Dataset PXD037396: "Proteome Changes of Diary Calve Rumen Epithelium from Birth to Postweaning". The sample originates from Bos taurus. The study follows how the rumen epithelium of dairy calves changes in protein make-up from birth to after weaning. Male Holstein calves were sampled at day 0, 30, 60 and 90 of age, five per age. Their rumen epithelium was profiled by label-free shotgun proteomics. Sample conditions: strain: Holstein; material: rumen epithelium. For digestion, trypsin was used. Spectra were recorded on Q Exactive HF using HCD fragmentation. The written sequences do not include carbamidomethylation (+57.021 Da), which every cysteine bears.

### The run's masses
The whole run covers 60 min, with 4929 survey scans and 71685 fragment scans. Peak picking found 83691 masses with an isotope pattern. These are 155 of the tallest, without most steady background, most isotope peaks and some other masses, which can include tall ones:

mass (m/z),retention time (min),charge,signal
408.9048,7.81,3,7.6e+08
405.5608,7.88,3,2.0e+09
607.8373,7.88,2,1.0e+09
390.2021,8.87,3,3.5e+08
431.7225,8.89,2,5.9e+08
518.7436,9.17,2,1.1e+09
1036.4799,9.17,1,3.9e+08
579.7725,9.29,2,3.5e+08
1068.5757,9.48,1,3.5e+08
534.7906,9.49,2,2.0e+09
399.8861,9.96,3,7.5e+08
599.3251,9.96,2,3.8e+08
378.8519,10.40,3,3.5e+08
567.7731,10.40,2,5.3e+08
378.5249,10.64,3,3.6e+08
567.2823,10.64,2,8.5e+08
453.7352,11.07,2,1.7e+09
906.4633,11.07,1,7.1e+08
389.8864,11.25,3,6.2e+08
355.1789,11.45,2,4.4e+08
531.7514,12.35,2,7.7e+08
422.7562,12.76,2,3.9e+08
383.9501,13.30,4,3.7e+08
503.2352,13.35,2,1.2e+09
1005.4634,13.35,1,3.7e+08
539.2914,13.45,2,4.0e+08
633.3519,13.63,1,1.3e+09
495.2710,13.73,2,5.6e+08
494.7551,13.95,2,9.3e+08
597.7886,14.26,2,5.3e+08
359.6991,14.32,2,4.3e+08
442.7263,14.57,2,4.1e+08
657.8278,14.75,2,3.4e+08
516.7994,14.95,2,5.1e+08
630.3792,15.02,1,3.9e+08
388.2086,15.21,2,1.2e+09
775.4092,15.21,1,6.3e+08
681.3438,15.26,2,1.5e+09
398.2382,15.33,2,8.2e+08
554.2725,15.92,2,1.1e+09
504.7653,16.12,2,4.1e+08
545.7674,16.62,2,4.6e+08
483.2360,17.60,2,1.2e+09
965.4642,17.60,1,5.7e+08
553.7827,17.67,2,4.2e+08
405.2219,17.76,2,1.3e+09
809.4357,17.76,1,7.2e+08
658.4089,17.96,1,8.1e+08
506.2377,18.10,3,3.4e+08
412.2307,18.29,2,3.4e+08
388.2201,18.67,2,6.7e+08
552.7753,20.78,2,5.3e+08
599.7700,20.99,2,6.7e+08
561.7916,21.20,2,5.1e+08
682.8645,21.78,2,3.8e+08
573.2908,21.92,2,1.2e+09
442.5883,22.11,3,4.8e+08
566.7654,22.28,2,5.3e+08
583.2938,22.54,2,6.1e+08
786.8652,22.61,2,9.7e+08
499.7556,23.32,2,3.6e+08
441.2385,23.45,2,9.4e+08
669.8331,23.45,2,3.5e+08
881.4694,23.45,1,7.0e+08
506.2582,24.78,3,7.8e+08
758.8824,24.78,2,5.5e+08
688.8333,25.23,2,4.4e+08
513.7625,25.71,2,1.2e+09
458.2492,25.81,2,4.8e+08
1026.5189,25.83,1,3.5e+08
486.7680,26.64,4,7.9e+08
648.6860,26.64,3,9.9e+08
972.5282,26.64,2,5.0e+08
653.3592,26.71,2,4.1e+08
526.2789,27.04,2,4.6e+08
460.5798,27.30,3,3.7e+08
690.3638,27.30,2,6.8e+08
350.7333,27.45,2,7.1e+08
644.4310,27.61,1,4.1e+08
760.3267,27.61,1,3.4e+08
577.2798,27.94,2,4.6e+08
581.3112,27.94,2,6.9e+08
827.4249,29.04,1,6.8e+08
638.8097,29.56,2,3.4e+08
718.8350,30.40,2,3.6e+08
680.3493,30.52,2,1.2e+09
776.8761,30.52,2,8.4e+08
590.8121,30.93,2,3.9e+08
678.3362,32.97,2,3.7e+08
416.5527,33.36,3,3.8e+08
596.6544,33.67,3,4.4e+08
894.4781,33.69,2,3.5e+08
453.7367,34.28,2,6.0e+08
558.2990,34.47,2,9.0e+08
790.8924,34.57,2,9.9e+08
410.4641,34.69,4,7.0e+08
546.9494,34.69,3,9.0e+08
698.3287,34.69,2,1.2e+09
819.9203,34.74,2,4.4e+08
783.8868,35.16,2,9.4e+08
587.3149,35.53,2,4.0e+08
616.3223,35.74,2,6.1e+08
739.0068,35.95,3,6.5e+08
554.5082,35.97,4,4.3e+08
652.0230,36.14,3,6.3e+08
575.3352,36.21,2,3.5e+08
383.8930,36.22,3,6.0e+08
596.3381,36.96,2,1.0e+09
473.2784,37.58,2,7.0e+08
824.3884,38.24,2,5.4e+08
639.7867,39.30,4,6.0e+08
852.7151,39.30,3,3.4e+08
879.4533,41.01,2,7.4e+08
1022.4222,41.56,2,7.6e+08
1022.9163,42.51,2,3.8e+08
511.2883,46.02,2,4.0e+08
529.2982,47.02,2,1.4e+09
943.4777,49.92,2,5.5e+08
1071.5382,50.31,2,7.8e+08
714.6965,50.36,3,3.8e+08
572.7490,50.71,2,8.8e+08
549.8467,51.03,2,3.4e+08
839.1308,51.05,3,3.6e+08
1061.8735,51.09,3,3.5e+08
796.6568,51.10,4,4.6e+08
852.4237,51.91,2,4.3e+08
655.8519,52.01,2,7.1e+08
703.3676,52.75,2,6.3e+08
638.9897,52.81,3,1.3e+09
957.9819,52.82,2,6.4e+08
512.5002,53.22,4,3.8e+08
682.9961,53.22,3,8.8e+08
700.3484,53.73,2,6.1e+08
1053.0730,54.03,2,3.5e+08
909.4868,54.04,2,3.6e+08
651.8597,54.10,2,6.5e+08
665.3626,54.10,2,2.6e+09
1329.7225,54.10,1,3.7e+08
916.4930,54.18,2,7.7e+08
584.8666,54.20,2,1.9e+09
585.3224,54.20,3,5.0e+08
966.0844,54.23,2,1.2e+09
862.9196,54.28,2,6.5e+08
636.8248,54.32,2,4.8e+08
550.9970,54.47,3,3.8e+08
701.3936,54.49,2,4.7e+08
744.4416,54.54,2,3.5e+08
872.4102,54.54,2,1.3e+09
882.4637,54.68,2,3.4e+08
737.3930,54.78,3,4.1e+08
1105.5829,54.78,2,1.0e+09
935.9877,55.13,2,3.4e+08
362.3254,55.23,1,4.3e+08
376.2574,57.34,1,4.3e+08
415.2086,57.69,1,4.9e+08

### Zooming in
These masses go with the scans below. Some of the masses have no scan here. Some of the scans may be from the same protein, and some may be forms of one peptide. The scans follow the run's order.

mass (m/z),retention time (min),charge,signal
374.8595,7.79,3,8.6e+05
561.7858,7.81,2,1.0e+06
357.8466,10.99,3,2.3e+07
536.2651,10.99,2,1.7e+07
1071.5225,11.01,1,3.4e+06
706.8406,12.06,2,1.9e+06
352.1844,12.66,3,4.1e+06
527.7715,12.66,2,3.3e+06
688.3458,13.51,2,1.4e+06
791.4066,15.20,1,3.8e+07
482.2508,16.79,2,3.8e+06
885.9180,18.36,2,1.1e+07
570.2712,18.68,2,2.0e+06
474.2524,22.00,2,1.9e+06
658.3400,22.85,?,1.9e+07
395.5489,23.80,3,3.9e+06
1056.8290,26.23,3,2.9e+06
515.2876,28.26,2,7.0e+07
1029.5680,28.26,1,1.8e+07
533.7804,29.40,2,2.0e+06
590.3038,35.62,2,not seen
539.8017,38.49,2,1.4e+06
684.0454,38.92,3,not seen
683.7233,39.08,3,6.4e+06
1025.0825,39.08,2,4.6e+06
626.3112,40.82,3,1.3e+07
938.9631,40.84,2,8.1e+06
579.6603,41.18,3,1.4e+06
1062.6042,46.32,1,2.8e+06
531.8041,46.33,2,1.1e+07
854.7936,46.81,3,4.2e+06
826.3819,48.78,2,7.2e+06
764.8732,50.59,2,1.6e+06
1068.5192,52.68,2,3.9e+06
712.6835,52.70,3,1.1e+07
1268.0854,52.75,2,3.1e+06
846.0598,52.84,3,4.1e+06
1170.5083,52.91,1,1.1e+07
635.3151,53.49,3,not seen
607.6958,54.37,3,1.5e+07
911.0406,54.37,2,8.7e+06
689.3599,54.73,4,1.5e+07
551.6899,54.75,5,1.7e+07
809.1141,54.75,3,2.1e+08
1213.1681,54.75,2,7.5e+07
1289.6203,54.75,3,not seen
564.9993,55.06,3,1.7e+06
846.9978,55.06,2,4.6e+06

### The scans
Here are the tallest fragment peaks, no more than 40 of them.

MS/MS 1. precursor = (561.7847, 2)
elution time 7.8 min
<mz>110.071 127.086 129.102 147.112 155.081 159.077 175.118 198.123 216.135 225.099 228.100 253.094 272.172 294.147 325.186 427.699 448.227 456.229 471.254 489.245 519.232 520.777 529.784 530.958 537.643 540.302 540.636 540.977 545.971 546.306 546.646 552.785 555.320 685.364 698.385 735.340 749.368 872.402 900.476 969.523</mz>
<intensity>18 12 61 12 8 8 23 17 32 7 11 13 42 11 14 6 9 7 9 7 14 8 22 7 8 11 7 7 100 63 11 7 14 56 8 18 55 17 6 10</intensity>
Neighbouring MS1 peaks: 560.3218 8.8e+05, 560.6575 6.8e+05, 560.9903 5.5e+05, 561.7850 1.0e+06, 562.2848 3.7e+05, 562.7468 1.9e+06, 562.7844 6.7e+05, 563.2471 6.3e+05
Fragment matches:
ion	m/z
y1	147.11
y2	294.15
y6	749.37
b2	159.08
b5	471.25
b7	698.39
y1-18	129.10
y4-64	489.25
y6-64	685.36
b3-18	228.10
precursor-64(2+)	529.78
precursor-18(2+)	552.79
Plausible peptides:
1. GTSKPVQMM(+15.99)K | 0.90
2. GTSKPVQM(+15.99)MK | 0.10
From: Serpin domain-containing protein (LOC519132, A0AAA9SCI0)

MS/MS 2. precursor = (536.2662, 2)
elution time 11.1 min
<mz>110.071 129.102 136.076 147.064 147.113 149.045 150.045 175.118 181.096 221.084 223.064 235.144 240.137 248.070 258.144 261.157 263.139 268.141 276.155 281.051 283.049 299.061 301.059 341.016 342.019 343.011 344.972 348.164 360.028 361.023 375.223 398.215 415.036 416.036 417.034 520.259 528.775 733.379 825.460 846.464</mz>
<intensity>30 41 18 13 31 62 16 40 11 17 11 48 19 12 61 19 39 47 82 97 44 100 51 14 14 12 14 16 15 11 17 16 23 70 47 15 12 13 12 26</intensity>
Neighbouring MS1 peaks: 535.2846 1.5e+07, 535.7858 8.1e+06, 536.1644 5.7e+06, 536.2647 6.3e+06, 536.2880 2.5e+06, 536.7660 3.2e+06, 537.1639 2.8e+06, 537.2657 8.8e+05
Fragment matches:
ion	m/z
y1	147.11
y2	261.16
y3	398.22
b2	248.07
y1-18	129.10
imm H	110.07
Plausible peptides:
1. SCEALLHNK | 0.90
From: UDP-glucuronosyltransferase (UGT1A6, F6RHS8)

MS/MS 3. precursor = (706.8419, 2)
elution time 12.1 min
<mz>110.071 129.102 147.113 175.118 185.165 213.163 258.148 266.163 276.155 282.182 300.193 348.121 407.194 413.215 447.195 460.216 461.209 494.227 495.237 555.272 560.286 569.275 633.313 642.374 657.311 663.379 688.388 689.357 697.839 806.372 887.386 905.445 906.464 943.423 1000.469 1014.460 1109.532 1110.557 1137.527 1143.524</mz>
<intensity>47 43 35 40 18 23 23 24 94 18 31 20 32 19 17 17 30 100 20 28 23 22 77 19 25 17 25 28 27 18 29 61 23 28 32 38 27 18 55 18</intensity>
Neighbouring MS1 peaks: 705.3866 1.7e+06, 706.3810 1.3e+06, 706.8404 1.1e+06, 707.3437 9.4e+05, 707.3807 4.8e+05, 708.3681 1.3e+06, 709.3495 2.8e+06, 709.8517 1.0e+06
Fragment matches:
ion	m/z
y2	276.16
y3	413.22
y6	806.37
y7	943.42
y8	1014.46
y11(2+)	657.31
b8	887.39
b9	1000.47
b10	1137.53
b10(2+)	569.28
b11(2+)	633.31
y2-18	258.15
a2	129.10
a10	1109.53
precursor-18(2+)	697.84
internal-HK	266.16
imm H	110.07
Plausible peptides:
1. VGLEAHEEIHKE and a sodium ion in place of a proton (+21.982 Da), position not fixed by the fragments | 0.90
From: Protein S100-A8 (S100A8, P28782)

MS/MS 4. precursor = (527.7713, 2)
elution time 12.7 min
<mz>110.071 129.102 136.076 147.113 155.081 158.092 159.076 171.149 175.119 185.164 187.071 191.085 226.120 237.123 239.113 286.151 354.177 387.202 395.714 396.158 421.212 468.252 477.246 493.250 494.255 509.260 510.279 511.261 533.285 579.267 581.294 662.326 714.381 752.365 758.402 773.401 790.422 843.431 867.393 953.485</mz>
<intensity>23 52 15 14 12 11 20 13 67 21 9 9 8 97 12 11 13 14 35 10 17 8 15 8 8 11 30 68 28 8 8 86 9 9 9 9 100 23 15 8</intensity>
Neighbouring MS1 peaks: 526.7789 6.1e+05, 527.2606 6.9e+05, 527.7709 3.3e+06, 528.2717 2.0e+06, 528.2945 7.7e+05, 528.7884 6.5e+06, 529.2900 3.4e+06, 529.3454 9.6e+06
Fragment matches:
ion	m/z
y1	175.12
y4	533.29
y5	662.33
y6	790.42
y6(2+)	395.71
y7	953.49
y7(2+)	477.25
y1-17	158.09
y6-17	773.40
y6-17(2+)	387.20
a2	237.12
imm Y	136.08
Plausible peptides:
1. TYKENIMR | 0.99
From: UDP-glucuronosyltransferase (UGT1A6, F6RHS8)

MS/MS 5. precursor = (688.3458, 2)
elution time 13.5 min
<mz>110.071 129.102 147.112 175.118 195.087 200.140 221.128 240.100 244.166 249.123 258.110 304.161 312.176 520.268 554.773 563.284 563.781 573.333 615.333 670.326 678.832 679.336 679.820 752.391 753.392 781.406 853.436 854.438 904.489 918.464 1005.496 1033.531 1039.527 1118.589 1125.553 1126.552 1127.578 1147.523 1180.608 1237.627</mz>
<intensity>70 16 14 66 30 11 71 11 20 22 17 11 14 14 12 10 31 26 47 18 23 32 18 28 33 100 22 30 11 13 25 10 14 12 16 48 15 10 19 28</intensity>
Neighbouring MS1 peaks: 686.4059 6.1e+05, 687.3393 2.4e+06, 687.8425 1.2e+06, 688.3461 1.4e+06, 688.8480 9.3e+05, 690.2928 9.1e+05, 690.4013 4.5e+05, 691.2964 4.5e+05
Fragment matches:
ion	m/z
y1	175.12
y7	781.41
y8	918.46
y9	1005.50
y10	1118.59
b2	258.11
b2-18	240.10
precursor-18(2+)	679.34
imm H	110.07
Plausible peptides:
1. EQLSHPAHFGPR | 0.90
From: Small ribosomal subunit protein mS25 (MRPS25, P82669)
Likely interfering peptide: TFSGQTHGFVHR [z=2] - b2 249.12, y2 312.18, y5 615.33, y6 752.39, y7 853.44, y10 1125.55

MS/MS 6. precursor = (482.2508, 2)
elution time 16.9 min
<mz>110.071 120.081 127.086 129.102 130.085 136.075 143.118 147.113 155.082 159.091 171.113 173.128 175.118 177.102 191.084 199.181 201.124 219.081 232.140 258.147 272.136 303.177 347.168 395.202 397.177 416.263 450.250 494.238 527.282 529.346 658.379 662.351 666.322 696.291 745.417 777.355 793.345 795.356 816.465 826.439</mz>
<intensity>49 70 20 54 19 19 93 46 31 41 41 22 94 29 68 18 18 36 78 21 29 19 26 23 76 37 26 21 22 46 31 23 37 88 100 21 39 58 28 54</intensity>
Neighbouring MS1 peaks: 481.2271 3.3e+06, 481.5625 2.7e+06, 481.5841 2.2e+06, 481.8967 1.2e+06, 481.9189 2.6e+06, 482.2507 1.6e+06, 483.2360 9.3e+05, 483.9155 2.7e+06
Fragment matches:
ion	m/z
y1	175.12
y2	303.18
y3	416.26
y4	529.35
y5	658.38
y6	745.42
y7	816.47
b2	219.08
b2-64	155.08
a2	191.08
precursor-64(2+)	450.25
Plausible peptides:
1. M(+15.99)ASELLQR | 0.99
From: UDP-glucuronosyltransferase (UGT1A6, F6RHS8)

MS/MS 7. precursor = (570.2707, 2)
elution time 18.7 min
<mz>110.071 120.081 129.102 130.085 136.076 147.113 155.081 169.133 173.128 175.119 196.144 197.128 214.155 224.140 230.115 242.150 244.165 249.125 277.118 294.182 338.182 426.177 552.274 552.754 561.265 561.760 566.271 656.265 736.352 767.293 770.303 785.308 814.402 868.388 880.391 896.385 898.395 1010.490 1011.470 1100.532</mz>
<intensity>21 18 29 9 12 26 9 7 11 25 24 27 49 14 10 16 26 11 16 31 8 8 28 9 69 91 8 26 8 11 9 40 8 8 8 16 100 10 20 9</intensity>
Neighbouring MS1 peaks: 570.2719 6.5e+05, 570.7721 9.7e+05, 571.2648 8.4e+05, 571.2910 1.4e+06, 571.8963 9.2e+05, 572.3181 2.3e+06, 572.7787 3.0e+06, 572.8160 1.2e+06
Fragment matches:
ion	m/z
y1	147.11
y2	244.17
y5	656.27
y6	785.31
y7	898.40
y8	1011.47
b2	242.15
b6	736.35
b7	896.39
y1-18	129.10
y1-17	130.09
y6-18	767.29
y7-18	880.39
b2-18	224.14
a2	214.16
a7	868.39
precursor-18(2+)	561.27
precursor-17(2+)	561.76
Plausible peptides:
1. QLLETECPK, carrying a sodium ion in place of a proton (+21.982 Da) at an undetermined site | 0.90
From: Protein S100-A8 (S100A8, P28782)

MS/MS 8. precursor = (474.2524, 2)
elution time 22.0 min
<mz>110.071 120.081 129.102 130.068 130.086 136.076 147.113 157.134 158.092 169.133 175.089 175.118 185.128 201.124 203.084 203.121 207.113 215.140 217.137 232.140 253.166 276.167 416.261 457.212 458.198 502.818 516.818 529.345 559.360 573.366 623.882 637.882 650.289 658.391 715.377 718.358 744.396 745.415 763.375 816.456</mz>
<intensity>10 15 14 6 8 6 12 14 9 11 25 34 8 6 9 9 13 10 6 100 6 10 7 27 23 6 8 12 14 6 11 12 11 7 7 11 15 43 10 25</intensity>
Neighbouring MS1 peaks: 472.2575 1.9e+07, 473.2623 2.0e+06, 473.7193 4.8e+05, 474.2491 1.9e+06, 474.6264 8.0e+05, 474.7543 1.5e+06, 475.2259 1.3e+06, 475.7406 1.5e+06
Relative to scan 6, the neutral mass is about 16.00 Da lighter. The peaks in common include that scan's y1, y3, y4, y5, y6 and y7. Shifted by that mass: that scan's b2 to 203.08.
Fragment matches:
ion	m/z
y1	175.12
y3	416.26
y4	529.35
y5	658.39
y6	745.42
y7	816.46
b2	203.08
y1-17	158.09
a2	175.09
Plausible peptides:
1. MASELLQR | 0.99
From: UDP-glucuronosyltransferase (UGT1A6, F6RHS8)

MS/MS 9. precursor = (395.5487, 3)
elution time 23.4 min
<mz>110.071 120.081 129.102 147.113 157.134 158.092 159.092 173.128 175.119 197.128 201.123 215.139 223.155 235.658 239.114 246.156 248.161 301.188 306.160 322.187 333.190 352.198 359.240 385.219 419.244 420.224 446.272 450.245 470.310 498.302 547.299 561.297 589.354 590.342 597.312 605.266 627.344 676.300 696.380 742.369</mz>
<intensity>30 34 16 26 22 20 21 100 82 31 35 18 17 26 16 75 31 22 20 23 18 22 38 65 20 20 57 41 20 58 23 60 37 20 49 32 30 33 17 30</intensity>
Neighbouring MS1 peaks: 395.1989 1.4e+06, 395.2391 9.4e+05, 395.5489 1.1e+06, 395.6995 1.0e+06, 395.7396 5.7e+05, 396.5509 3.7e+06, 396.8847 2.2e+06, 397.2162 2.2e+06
Fragment matches:
ion	m/z
y1	175.12
y3	450.25
y4	597.31
y5	696.38
b2	239.11
b3	352.20
y1-17	158.09
imm H	110.07
imm F	120.08
Plausible peptides:
1. THIHVFFQR | 0.99
From: UDP-glucuronosyltransferase (UGT1A6, F6RHS8)

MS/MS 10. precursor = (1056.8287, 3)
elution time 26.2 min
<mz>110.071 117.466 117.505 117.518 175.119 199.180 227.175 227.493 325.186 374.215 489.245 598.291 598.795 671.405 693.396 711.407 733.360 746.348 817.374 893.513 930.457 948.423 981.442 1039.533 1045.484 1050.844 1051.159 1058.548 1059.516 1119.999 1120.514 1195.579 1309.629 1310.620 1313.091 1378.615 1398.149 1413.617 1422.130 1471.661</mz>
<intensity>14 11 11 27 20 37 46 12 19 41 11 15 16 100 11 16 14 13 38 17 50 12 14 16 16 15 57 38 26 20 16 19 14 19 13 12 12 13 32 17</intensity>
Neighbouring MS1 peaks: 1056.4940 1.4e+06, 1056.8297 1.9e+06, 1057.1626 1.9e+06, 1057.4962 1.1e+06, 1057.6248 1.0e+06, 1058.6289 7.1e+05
Fragment matches:
ion	m/z
y1	175.12
y3	374.22
y4	489.25
y6	746.35
y7	817.37
y8	930.46
y10	1195.58
y10(2+)	598.29
y11	1309.63
y22(2+)	1313.09
y23(2+)	1378.62
y24(2+)	1422.13
y25(2+)	1471.66
y25(3+)	981.44
b2	227.18
b19(2+)	1120.00
b24(2+)	1398.15
y24-17(2+)	1413.62
a2	199.18
precursor-17(3+)	1051.16
imm H	110.07
y10(2+) M+1	598.80
Plausible peptides:
1. LLVSMCQGNRDEN(+0.98)QNVNHQLAQEDAQR | 0.25
2. LLVSMCQGNRDENQNVN(+0.98)HQLAQEDAQR | 0.20
3. LLVSMCQGN(+0.98)RDENQNVNHQLAQEDAQR | 0.15
4. LLVSMCQGNRDENQN(+0.98)VNHQLAQEDAQR | 0.15
5. another sequence or form | 0.25
From: Annexin A7 (ANXA7, P20072), if the peptide is right

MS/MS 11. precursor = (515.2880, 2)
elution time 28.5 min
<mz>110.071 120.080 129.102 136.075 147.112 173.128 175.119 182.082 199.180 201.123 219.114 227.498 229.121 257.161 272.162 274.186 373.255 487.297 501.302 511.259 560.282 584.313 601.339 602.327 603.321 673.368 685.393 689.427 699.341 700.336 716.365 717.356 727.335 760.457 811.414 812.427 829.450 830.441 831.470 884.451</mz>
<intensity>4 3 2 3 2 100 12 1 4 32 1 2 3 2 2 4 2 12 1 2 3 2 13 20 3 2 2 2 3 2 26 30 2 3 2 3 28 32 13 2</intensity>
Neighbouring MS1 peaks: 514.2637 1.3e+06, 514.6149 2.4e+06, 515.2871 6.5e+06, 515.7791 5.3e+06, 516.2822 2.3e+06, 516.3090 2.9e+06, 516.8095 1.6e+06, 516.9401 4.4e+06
Fragment matches:
ion	m/z
y1	175.12
y2	274.19
y3	373.26
y4	487.30
y5	601.34
y6	716.37
y7	829.45
b2	201.12
y2-17	257.16
y5-17	584.31
y6-17	699.34
y7-17	812.43
a2	173.13
Plausible peptides:
1. SLLDNNVVR | 0.99
From: BPI fold containing family A, member 2C (BSP30C, Q0PH99)

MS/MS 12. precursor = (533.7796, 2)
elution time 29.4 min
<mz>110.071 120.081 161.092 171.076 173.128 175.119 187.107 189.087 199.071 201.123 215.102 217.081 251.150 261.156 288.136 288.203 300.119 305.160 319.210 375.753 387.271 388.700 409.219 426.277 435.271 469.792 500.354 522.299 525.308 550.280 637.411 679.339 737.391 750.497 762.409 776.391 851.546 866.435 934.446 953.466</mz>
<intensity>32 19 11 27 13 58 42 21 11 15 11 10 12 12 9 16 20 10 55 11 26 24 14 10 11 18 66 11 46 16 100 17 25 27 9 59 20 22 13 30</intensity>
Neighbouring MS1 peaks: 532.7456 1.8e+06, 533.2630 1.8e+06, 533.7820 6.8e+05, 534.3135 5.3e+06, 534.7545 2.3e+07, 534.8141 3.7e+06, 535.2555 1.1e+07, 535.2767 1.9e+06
Fragment matches:
ion	m/z
y1	175.12
y3	409.22
y4	522.30
y6	737.39
y7	866.44
y8	953.47
b2	201.12
y2-17	305.16
a2	173.13
imm F	120.08
Plausible peptides:
1. LSESQLSFR | 0.99
From: RNA-binding protein 14 (RBM14, Q5EA36)

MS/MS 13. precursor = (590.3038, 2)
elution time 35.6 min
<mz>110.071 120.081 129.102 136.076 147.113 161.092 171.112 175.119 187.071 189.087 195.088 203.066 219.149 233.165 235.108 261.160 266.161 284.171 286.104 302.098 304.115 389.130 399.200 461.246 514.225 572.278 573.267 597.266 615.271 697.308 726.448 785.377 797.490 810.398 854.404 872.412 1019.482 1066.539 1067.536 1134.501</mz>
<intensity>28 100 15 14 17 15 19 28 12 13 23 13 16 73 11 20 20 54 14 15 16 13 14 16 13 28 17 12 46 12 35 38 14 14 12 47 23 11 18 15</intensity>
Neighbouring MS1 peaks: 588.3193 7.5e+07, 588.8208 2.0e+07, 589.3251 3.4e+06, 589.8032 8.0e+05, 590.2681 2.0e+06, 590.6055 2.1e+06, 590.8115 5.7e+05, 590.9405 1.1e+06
Fragment matches:
ion	m/z
y1	175.12
y7	785.38
y8	872.41
y8-18	854.40
Plausible peptides:
1. LPPSPATEDPR | 0.55
2. another sequence or form | 0.45
From: Metastasis-associated protein MTA3 (MTA3, A6QL72), if the peptide is right
Likely interfering peptide: IFTSDADFSGITDDHK [z=3] - y1 147.11, b2 261.16, y2 284.17, y3 399.20, y4 514.23, y5 615.27, y9 1019.48, y10 1134.50

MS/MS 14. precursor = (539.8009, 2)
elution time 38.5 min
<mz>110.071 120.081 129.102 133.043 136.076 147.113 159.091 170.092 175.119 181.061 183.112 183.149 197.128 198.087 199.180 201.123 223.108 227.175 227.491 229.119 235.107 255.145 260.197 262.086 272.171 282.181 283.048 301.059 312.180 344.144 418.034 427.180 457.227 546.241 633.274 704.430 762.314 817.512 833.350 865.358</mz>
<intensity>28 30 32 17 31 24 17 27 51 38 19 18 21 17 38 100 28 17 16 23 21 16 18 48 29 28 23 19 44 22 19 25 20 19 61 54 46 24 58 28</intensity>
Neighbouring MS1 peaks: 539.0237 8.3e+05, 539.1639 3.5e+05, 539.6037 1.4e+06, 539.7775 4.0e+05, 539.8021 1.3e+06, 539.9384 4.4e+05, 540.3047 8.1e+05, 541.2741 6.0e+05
Fragment matches:
ion	m/z
y1	147.11
y2	260.20
y6	704.43
y7	817.51
b2	262.09
y1-18	129.10
b2-64	198.09
imm Y	136.08
Plausible peptides:
1. NM(+15.99)LYPLALK | 0.99
From: UDP-glucuronosyltransferase (UGT1A6, F6RHS8)

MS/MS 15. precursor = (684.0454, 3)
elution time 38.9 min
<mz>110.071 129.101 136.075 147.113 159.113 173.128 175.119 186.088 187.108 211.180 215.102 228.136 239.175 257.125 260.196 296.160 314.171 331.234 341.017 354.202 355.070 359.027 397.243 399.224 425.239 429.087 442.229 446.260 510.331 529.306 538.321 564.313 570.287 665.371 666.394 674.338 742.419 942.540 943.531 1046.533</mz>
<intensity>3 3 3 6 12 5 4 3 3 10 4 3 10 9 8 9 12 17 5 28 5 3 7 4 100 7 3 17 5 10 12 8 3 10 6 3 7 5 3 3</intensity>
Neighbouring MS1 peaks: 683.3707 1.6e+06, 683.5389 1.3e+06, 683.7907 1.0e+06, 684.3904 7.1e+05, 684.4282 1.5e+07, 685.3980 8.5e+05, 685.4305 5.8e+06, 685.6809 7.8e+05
Fragment matches:
ion	m/z
y1	175.12
y5	529.31
y7	742.42
y9	942.54
b2	186.09
b3	257.13
Plausible peptides:
1. GQAAGRPLVASVSLNVPASVR selected as M+1 | 0.25
2. VDALEEAVIHIGTELQALK selected as M+1 | 0.10
3. GQAAGR(+0.98)PLVASVSLNVPASVR | 0.10
4. another sequence or form | 0.55
From: Cytochrome b-c1 complex subunit Rieske, mitochondrial (UQCRFS1, P13272), if the peptide is right

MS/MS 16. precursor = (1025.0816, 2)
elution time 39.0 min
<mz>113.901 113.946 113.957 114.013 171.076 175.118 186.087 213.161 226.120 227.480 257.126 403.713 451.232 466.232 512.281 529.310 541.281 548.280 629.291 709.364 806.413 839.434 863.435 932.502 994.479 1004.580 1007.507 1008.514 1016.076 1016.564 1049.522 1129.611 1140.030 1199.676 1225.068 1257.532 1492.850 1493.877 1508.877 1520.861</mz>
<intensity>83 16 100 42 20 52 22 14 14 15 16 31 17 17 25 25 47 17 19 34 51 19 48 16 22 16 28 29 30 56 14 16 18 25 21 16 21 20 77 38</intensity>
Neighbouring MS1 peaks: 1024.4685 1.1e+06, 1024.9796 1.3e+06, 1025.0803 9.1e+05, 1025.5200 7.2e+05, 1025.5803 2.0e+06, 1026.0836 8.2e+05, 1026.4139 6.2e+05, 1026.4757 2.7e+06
Fragment matches:
ion	m/z
y1	175.12
y5	529.31
y12	1199.68
y15	1508.88
b2	186.09
b3	257.13
b6	541.28
b16	1520.86
y5-17	512.28
precursor-18(2+)	1016.08
precursor-17(2+)	1016.56
Plausible peptides:
1. GQAAGRPLVASVSLNVPASVR | 0.90
From: Cytochrome b-c1 complex subunit Rieske, mitochondrial (UQCRFS1, P13272)

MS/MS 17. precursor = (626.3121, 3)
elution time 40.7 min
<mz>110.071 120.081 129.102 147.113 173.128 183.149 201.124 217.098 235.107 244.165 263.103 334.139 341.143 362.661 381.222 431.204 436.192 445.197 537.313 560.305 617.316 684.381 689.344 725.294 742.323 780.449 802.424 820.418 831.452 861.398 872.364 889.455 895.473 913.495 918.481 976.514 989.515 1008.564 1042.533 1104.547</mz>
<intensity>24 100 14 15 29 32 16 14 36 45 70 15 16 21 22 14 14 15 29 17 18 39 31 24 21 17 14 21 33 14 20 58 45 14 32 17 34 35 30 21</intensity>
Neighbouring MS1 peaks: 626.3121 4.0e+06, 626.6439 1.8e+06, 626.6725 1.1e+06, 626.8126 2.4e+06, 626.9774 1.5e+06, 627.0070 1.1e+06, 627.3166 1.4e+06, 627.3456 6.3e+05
Fragment matches:
ion	m/z
y1	147.11
y5	560.31
y6	689.34
y7	802.42
y8	889.46
b6	742.32
b7(2+)	445.20
y1-18	129.10
y2-17	201.12
b6-17	725.29
b6-18(2+)	362.66
b7-17	872.36
b7-18(2+)	436.19
imm H	110.07
imm F	120.08
Plausible peptides:
1. QTNHFNFVSLEDVQAK | 0.90
From: Serpin domain-containing protein (LOC519132, A0AAA9SCI0)

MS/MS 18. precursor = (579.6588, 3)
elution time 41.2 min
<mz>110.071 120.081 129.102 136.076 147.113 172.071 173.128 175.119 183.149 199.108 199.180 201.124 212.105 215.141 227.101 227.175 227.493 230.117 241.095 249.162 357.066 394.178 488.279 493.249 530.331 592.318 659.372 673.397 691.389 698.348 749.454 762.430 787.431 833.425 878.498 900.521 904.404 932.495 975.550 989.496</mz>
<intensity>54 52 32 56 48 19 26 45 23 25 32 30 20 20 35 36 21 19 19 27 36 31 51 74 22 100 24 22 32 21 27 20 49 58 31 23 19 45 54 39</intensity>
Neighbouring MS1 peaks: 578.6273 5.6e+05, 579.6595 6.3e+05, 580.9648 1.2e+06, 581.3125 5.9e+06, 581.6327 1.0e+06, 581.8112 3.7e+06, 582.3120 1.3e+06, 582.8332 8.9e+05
Fragment matches:
ion	m/z
y1	147.11
y6	749.45
y7	878.50
y8	975.55
y8(2+)	488.28
b5	493.25
b6	592.32
b7	691.39
b8	762.43
y1-18	129.10
internal-PE-28	199.11
internal-PE	227.10
imm H	110.07
imm Y	136.08
Plausible peptides:
1. GHQAVVVAPEVNLYIK | 0.99
From: a variant or close relative of UDP-glucuronosyltransferase (UGT1A6, F6RHS8)
Likely interfering peptide: GNSLQEILER [z=2] - b2 172.07, y1 175.12, y4 530.33, y5 659.37, y6 787.43, y7 900.52

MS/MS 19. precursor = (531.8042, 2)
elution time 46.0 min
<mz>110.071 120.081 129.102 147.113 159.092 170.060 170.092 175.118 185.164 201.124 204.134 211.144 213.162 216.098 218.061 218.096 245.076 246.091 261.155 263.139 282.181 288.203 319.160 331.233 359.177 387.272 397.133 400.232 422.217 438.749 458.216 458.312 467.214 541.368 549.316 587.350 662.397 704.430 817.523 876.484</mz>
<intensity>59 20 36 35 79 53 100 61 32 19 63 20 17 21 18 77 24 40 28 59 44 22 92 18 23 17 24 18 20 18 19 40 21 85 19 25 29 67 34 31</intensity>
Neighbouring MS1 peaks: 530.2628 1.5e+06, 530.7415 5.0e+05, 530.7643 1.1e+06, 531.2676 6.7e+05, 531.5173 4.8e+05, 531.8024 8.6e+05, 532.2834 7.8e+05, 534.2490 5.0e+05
Relative to scan 14, the neutral mass is about 15.99 Da lighter. Shared peaks include that scan's y1, y6 and y7. Moved by the same mass: that scan's b2 to 246.09.
Fragment matches:
ion	m/z
y1	147.11
y3	331.23
y5	541.37
y6	704.43
y7	817.52
b2	246.09
b3	359.18
y1-18	129.10
a2	218.10
internal-PLA	282.18
Plausible peptides:
1. NMLYPLALK | 0.99
From: UDP-glucuronosyltransferase (UGT1A6, F6RHS8)

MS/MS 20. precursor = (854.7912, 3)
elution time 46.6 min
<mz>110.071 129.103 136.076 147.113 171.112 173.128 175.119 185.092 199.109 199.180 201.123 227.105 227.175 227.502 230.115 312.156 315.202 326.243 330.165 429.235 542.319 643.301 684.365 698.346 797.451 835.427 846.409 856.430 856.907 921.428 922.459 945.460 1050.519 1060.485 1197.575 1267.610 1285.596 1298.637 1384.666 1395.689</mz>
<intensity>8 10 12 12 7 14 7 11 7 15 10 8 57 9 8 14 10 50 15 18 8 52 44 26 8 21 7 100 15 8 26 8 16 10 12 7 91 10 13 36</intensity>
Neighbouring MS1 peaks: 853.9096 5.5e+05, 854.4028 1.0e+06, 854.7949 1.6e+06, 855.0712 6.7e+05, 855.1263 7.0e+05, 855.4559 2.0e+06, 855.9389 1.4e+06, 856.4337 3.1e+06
Fragment matches:
ion	m/z
y1	147.11
y3	315.20
y7	684.37
y8	797.45
b3	330.17
b4	429.24
b5	542.32
y1-18	129.10
y2-17	201.12
b3-18	312.16
Plausible peptides:
1. DTIVLLCKPEPELNAAIPSANPAK selected as M+1 | 0.80
2. DTIVLLCKPEPELN(+0.98)AAIPSANPAK | 0.10
From: Programmed cell death 6-interacting protein (PDCD6IP, E1BKM4)

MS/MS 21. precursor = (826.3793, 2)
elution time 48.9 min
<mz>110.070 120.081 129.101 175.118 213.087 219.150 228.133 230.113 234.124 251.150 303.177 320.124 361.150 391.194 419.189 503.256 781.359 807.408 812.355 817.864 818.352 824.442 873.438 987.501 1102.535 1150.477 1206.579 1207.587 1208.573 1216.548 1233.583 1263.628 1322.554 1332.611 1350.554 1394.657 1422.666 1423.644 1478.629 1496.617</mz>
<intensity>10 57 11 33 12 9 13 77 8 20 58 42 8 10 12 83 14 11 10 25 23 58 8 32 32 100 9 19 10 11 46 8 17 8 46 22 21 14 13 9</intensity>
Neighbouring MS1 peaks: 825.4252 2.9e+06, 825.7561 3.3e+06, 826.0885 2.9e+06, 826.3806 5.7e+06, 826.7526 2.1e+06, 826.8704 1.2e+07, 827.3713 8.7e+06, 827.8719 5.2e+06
Fragment matches:
ion	m/z
y2	230.11
y3	361.15
y7	824.44
y8	987.50
y9	1102.54
y10	1233.58
b3	320.12
b4	419.19
b12	1422.67
y2-17	213.09
y7-17	807.41
y10-17	1216.55
a4	391.19
a12	1394.66
precursor-17(2+)	817.86
imm F	120.08
Plausible peptides:
1. GDFVMDYPRPIMPN | 0.99
From: UDP-glucuronosyltransferase (UGT1A6, F6RHS8)

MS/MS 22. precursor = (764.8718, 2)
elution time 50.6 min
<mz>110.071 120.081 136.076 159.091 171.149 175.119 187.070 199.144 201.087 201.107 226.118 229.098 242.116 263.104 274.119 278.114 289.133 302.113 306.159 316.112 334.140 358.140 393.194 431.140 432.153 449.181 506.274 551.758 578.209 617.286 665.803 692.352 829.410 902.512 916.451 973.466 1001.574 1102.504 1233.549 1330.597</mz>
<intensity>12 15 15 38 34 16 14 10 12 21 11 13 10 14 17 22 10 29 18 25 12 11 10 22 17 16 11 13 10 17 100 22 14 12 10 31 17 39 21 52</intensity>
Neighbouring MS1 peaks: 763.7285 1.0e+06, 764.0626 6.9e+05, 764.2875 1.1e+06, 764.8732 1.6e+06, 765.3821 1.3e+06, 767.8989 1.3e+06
Fragment matches:
ion	m/z
y1	175.12
y2	306.16
y3	393.19
y4	506.27
y5	692.35
y6	829.41
y7	916.45
y8	973.47
y9	1102.50
y9(2+)	551.76
y10	1233.55
y10(2+)	617.29
y11	1330.60
y11(2+)	665.80
b2	199.14
y2-17	289.13
a2	171.15
internal-EG	187.07
internal-PM-28	201.11
internal-PM	229.10
internal-PME	358.14
imm H	110.07
imm W	159.09
Plausible peptides:
1. VVPMEGSHWLSMR | 0.99
From: UDP-glucuronosyltransferase (UGT1A6, F6RHS8)

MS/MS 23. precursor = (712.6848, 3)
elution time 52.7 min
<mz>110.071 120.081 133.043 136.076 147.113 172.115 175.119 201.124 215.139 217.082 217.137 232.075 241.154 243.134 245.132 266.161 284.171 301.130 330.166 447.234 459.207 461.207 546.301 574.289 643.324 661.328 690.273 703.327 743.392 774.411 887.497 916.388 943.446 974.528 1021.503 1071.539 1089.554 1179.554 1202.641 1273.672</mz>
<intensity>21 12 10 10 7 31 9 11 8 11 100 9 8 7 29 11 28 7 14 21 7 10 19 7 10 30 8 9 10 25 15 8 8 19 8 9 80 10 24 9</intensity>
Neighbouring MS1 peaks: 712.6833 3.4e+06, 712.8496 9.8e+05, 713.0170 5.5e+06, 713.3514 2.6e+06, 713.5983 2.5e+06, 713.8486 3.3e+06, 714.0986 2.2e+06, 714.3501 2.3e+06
Fragment matches:
ion	m/z
y1	147.11
y2	284.17
y3	447.23
y4	546.30
y5	661.33
y6	774.41
y7	887.50
y8	974.53
y9	1089.55
y10	1202.64
y11	1273.67
b2	245.13
b4	461.21
b5	574.29
b6	703.33
y2-18	266.16
y5-18	643.32
y9-18	1071.54
b8-18	916.39
a2	217.14
internal-SL	201.12
internal-LT	215.14
internal-TD	217.08
internal-CA	232.08
internal-LE	243.13
internal-YH	301.13
internal-LTD	330.17
internal-TDLE	459.21
imm H	110.07
imm C(cam)	133.04
imm Y	136.08
Plausible peptides:
1. MLTDLECAIN(+0.98)SLIDVYHK | 0.99
From: Protein S100-A8 (S100A8, P28782)

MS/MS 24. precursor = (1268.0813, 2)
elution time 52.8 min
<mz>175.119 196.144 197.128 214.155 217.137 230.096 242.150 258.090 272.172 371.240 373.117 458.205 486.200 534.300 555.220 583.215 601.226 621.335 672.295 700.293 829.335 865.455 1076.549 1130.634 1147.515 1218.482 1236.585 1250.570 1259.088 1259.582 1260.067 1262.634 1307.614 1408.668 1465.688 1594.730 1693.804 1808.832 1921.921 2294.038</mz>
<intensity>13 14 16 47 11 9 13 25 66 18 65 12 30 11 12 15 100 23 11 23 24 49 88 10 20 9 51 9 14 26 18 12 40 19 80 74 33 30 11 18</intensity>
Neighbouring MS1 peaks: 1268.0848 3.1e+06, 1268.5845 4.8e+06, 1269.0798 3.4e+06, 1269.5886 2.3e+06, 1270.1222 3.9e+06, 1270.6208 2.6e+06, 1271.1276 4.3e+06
Fragment matches:
ion	m/z
y1	175.12
y2	272.17
y3	371.24
y4	534.30
y5	621.34
y7	865.46
y9	1076.55
y10	1236.59
y11	1307.61
y12	1408.67
y13	1465.69
y14	1594.73
y15	1693.80
y16	1808.83
y17	1921.92
y20	2294.04
y20(2+)	1147.52
b2	242.15
a2	214.16
precursor-18(2+)	1259.09
precursor-17(2+)	1259.58
internal-VP	197.13
internal-PC-28	230.10
internal-PC	258.09
internal-PCD	373.12
internal-IPCD	486.20
internal-PCDLD	601.23
internal-PCDLDV	700.29
Plausible peptides:
1. QIPCDLDVEGTACPNPFSYVPR | 0.99
From: UDP-glucuronosyltransferase (UGT1A6, F6RHS8)

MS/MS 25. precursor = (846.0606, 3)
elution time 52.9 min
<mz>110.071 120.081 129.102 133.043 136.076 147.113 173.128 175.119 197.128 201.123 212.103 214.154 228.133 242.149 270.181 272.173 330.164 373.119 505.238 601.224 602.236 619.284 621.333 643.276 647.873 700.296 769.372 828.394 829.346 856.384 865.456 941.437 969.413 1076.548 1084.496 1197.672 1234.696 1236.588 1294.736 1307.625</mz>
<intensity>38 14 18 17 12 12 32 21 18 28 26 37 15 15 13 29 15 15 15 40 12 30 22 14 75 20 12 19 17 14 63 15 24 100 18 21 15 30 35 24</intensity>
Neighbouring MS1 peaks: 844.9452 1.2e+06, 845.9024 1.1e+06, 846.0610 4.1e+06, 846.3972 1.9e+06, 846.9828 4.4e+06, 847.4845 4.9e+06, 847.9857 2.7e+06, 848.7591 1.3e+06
Fragment matches:
ion	m/z
y1	175.12
y2	272.17
y5	621.33
y7	865.46
y9	1076.55
y10	1236.59
y11	1307.63
b2	242.15
b8	941.44
a2	214.15
internal-PCD	373.12
internal-PCDLD	601.22
internal-PCDLDV	700.30
imm F	120.08
imm C(cam)	133.04
imm Y	136.08
Plausible peptides:
1. QIPCDLDVEGTACPNPFSYVPR selected as M+1 | 0.90
From: UDP-glucuronosyltransferase (UGT1A6, F6RHS8)

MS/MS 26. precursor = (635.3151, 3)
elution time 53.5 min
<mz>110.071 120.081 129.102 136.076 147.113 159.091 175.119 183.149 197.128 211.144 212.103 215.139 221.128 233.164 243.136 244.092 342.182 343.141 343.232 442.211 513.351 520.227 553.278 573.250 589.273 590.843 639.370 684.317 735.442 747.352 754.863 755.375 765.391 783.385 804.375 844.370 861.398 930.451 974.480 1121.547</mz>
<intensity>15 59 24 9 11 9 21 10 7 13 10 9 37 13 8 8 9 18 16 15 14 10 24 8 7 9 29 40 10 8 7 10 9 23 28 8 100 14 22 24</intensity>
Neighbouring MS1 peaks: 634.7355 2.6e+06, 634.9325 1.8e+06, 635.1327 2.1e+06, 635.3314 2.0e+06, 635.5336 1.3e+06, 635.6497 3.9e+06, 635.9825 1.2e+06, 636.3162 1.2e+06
Fragment matches:
ion	m/z
y1	175.12
y4	520.23
y6	747.35
y7	804.38
y8	861.40
y9	974.48
y10	1121.55
b2	211.14
b3	342.18
b5	553.28
b6	684.32
b7	783.39
b8	930.45
y8-17	844.37
a2	183.15
internal-PN	212.10
internal-MPN	343.14
internal-PNMV	442.21
internal-PNMVF	589.27
imm F	120.08
Plausible peptides:
1. PIMPNMVFIGGINCANR | 0.99
From: UDP-glucuronosyltransferase (UGT1A6, F6RHS8)

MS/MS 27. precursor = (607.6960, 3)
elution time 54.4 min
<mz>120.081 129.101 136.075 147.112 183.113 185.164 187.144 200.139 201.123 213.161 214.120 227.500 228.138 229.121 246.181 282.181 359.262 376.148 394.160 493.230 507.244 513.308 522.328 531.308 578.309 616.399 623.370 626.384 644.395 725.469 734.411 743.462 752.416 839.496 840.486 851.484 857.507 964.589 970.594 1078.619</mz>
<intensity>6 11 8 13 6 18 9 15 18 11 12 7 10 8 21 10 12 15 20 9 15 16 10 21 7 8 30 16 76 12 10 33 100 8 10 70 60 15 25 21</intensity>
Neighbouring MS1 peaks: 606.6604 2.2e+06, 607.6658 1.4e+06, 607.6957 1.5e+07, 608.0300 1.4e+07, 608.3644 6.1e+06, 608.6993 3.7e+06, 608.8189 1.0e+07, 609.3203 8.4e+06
Fragment matches:
ion	m/z
y1	147.11
y2	246.18
y3	359.26
y4	522.33
y5	623.37
y6	752.42
y7	851.48
y9	1078.62
b5	531.31
b6	644.40
b7	743.46
b8	857.51
b9	970.59
y1-18	129.10
y6-18	734.41
b5-18	513.31
b6-18	626.38
b8-18	839.50
b8-17	840.49
a6	616.40
internal-TV-18	183.11
internal-TV	201.12
internal-ETY-18	376.15
internal-ETY	394.16
internal-VETY	493.23
internal-ETYI	507.24
imm Y	136.08
Plausible peptides:
1. KTVTTLVNLVETYIVK | 0.99
From: BPI fold containing family A, member 2C (BSP30C, Q0PH99)

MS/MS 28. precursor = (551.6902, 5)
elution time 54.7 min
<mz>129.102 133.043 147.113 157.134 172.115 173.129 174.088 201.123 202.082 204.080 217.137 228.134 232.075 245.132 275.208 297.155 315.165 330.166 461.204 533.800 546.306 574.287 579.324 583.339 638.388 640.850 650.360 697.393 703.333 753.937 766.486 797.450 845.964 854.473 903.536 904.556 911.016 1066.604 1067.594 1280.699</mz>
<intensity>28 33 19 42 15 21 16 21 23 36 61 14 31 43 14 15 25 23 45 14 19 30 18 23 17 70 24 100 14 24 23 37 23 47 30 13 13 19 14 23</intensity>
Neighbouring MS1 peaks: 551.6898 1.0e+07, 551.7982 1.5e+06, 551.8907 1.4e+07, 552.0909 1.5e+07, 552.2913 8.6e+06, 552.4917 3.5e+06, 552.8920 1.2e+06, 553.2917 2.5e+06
Relative to scan 23, the neutral mass is about 618.38 Da heavier. The peaks in common include that scan's b2, b4, b5, b6 and y1.
Fragment matches:
ion	m/z
y1	147.11
y2	275.21
y5	638.39
y6	766.49
y7	903.54
y8	1066.60
y8(2+)	533.80
y9(2+)	583.34
y10	1280.70
y10(2+)	640.85
y11(2+)	697.39
y12(2+)	753.94
y13(2+)	797.45
y14(2+)	854.47
y15(2+)	911.02
b2	245.13
b4	461.20
b5	574.29
b6	703.33
y1-18	129.10
y14-17(2+)	845.96
a2	217.14
internal-SL-28	173.13
internal-NS-28	174.09
internal-SL	201.12
internal-NS	202.08
internal-CA-28	204.08
internal-IN	228.13
internal-CA	232.08
internal-INS-18	297.16
internal-INS	315.17
internal-LTD	330.17
imm C(cam)	133.04
Plausible peptides:
1. MLTDLECAINSLIDVYHKYSLKK | 0.99
From: Protein S100-A8 (S100A8, P28782)

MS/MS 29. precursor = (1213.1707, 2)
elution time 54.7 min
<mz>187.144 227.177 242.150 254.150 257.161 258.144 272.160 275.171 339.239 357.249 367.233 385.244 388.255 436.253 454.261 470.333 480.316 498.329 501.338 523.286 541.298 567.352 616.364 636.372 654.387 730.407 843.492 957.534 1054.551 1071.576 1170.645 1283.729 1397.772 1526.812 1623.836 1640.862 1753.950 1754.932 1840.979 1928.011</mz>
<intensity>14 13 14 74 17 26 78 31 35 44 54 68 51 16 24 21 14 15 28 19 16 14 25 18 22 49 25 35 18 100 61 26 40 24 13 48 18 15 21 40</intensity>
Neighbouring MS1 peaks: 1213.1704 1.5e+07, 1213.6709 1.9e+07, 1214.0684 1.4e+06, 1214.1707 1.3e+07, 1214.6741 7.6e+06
Fragment matches:
ion	m/z
y2	275.17
y3	388.26
y4	501.34
y5	616.36
y6	730.41
y7	843.49
y8	957.53
y9	1071.58
y10	1170.65
y11	1283.73
y12	1397.77
y13	1526.81
y14	1640.86
y15	1753.95
y16	1840.98
y17	1928.01
b3	272.16
b4	385.24
b5	498.33
y2-18	257.16
y2-17	258.14
y9-17	1054.55
y14-17	1623.84
b3-18	254.15
b4-18	367.23
b5-18	480.32
b6-18	567.35
b7-18	654.39
a4	357.25
a5	470.33
internal-II	227.18
internal-LQ	242.15
Plausible peptides:
1. IGTIISSLNENLVNNLNDILQK | 0.99
From: BPI fold containing family A, member 2C (BSP30C, Q0PH99)

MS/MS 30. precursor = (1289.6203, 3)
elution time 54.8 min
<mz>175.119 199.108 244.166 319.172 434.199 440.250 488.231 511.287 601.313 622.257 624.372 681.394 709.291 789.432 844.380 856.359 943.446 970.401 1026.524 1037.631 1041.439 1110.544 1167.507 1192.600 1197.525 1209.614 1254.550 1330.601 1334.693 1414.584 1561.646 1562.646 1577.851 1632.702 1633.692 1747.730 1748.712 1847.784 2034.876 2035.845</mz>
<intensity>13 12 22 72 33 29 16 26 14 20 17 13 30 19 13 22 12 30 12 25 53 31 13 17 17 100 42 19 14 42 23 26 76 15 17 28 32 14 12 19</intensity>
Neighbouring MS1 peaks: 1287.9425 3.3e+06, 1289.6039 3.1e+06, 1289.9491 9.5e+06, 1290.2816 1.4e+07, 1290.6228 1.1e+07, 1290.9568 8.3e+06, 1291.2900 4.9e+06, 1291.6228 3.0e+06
Fragment matches:
ion	m/z
y1	175.12
y3	319.17
y4	434.20
y6	622.26
y7	709.29
y8	856.36
y9	970.40
y10	1041.44
y12	1197.53
y13	1254.55
y14	1414.58
y15	1561.65
y16	1632.70
y17	1747.73
b9	1110.54
b10	1209.61
internal-PT	199.11
internal-PTLQ	440.25
internal-PTLQA	511.29
internal-PTLQAL	624.37
y15 M+1	1562.65
y16 M+1	1633.69
Plausible peptides:
1. FKVEESYNLVPTLQALGMVDAFCGGVANFSGMN(+0.98)GSR | 0.90
From: Serpin domain-containing protein (LOC519132, A0AAA9SCI0)

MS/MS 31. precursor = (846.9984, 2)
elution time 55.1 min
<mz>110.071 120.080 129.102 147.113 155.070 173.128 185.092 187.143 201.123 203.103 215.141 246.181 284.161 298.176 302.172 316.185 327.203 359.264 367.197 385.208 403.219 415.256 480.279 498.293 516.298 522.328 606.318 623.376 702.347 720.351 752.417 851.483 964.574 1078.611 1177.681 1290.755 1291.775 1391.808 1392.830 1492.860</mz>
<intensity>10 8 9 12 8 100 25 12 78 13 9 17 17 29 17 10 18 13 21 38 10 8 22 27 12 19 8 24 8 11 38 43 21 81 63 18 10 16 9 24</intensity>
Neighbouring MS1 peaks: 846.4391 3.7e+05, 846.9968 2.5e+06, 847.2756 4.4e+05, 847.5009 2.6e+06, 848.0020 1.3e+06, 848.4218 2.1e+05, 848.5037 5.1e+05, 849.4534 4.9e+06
Relative to scan 27, the neutral mass is about 128.08 Da lighter. Shared peaks include that scan's y1, y2, y3, y4, y5, y6, y7 and y9. Moved by the same mass: scan 27's b5 to 403.22 (b4 here), b6 to 516.30 (b5 here).
Fragment matches:
ion	m/z
y1	147.11
y2	246.18
y3	359.26
y4	522.33
y5	623.38
y6	752.42
y7	851.48
y8	964.57
y9	1078.61
y10	1177.68
y11	1290.76
y12	1391.81
y13	1492.86
b2	201.12
b3	302.17
b4	403.22
b5	516.30
y1-18	129.10
b3-18	284.16
b4-18	385.21
b5-18	498.29
a2	173.13
internal-TT-18	185.09
internal-TL-28	187.14
internal-TT	203.10
internal-TL	215.14
internal-TTL-18	298.18
internal-TTL	316.19
internal-LVN	327.20
internal-VTTL	415.26
Plausible peptides:
1. TVTTLVNLVETYIVK | 0.90
From: BPI fold containing family A, member 2C (BSP30C, Q0PH99)

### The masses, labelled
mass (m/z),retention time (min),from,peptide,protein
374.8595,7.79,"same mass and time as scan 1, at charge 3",GTSKPVQMM(+15.99)K (site uncertain),Serpin domain-containing protein (A0AAA9SCI0)
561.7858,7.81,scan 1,GTSKPVQMM(+15.99)K (site uncertain),Serpin domain-containing protein (A0AAA9SCI0)
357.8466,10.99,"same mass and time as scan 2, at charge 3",SCEALLHNK,UGT1A6
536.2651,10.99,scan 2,SCEALLHNK,UGT1A6
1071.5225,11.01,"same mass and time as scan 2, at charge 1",SCEALLHNK,UGT1A6
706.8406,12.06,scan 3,"VGLEAHEEIHKE, carrying a sodium ion in place of a proton (+21.982 Da) at an undetermined site",S100A8
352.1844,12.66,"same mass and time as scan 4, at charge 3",TYKENIMR,UGT1A6
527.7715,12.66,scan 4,TYKENIMR,UGT1A6
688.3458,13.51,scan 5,EQLSHPAHFGPR,MRPS25
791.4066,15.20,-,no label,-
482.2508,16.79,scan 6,M(+15.99)ASELLQR,UGT1A6
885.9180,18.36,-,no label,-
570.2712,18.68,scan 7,"QLLETECPK and a sodium ion in place of a proton (+21.982 Da), position not fixed by the fragments",S100A8
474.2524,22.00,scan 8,MASELLQR,UGT1A6
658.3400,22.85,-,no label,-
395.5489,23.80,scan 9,THIHVFFQR,UGT1A6
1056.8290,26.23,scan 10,LLVSMCQGNRDEN(+0.98)QNVNHQLAQEDAQR (only a guess),"ANXA7, if the peptide is right"
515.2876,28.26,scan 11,SLLDNNVVR,BSP30C
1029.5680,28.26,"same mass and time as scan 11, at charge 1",SLLDNNVVR,BSP30C
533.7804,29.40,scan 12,LSESQLSFR,RBM14
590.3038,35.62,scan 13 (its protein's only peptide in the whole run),LPPSPATEDPR (uncertain),"MTA3, if the peptide is right (rests on one peptide)"
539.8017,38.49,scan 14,NM(+15.99)LYPLALK,UGT1A6
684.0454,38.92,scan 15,GQAAGRPLVASVSLNVPASVR selected as M+1 (only a guess),"UQCRFS1, if the peptide is right"
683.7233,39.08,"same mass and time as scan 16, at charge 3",GQAAGRPLVASVSLNVPASVR,UQCRFS1
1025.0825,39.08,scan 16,GQAAGRPLVASVSLNVPASVR,UQCRFS1
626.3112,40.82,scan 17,QTNHFNFVSLEDVQAK,Serpin domain-containing protein (A0AAA9SCI0)
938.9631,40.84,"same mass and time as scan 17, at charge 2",QTNHFNFVSLEDVQAK,Serpin domain-containing protein (A0AAA9SCI0)
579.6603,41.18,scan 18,GHQAVVVAPEVNLYIK,a variant or close relative of UGT1A6
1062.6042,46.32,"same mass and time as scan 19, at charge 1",NMLYPLALK,UGT1A6
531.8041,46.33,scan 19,NMLYPLALK,UGT1A6
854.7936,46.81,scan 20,DTIVLLCKPEPELNAAIPSANPAK selected as M+1 (uncertain),PDCD6IP
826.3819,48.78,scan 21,GDFVMDYPRPIMPN,UGT1A6
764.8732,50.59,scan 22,VVPMEGSHWLSMR,UGT1A6
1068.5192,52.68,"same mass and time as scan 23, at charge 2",MLTDLECAIN(+0.98)SLIDVYHK,S100A8
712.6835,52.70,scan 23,MLTDLECAIN(+0.98)SLIDVYHK,S100A8
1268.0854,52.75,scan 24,QIPCDLDVEGTACPNPFSYVPR,UGT1A6
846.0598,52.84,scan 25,QIPCDLDVEGTACPNPFSYVPR selected as M+1,UGT1A6
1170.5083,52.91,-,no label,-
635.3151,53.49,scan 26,PIMPNMVFIGGINCANR,UGT1A6
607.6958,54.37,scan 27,KTVTTLVNLVETYIVK,BSP30C
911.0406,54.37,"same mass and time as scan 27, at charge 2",KTVTTLVNLVETYIVK,BSP30C
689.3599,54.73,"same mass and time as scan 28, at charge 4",MLTDLECAINSLIDVYHKYSLKK,S100A8
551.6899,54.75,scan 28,MLTDLECAINSLIDVYHKYSLKK,S100A8
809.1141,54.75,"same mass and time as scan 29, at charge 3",IGTIISSLNENLVNNLNDILQK,BSP30C
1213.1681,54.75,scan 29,IGTIISSLNENLVNNLNDILQK,BSP30C
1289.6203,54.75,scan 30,FKVEESYNLVPTLQALGMVDAFCGGVANFSGMN(+0.98)GSR,Serpin domain-containing protein (A0AAA9SCI0)
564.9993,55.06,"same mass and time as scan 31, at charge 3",TVTTLVNLVETYIVK,BSP30C
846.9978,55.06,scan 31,TVTTLVNLVETYIVK,BSP30C

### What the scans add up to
- Scans 1, 17 and 30: 3 peptides of Serpin domain-containing protein (LOC519132, A0AAA9SCI0). These scans cover residues 204-229 and 286-321 of its 389 residues.
- Scans 2, 4, 6, 8, 9, 14, 18, 19, 21, 22, 24, 25 and 26: 10 peptides of UDP-glucuronosyltransferase (UGT1A6, F6RHS8) or of its close relatives.
- Scans 3, 7, 23 and 28: 4 peptides of Protein S100-A8 (S100A8, P28782). These scans cover residues 1-23, 36-44 and 78-89 of its 89 residues.
- Scans 11, 27, 29 and 31: 4 peptides of BPI fold containing family A, member 2C (BSP30C, Q0PH99). These scans cover residues 20-28, 201-216 and 223-244 of its 251 residues.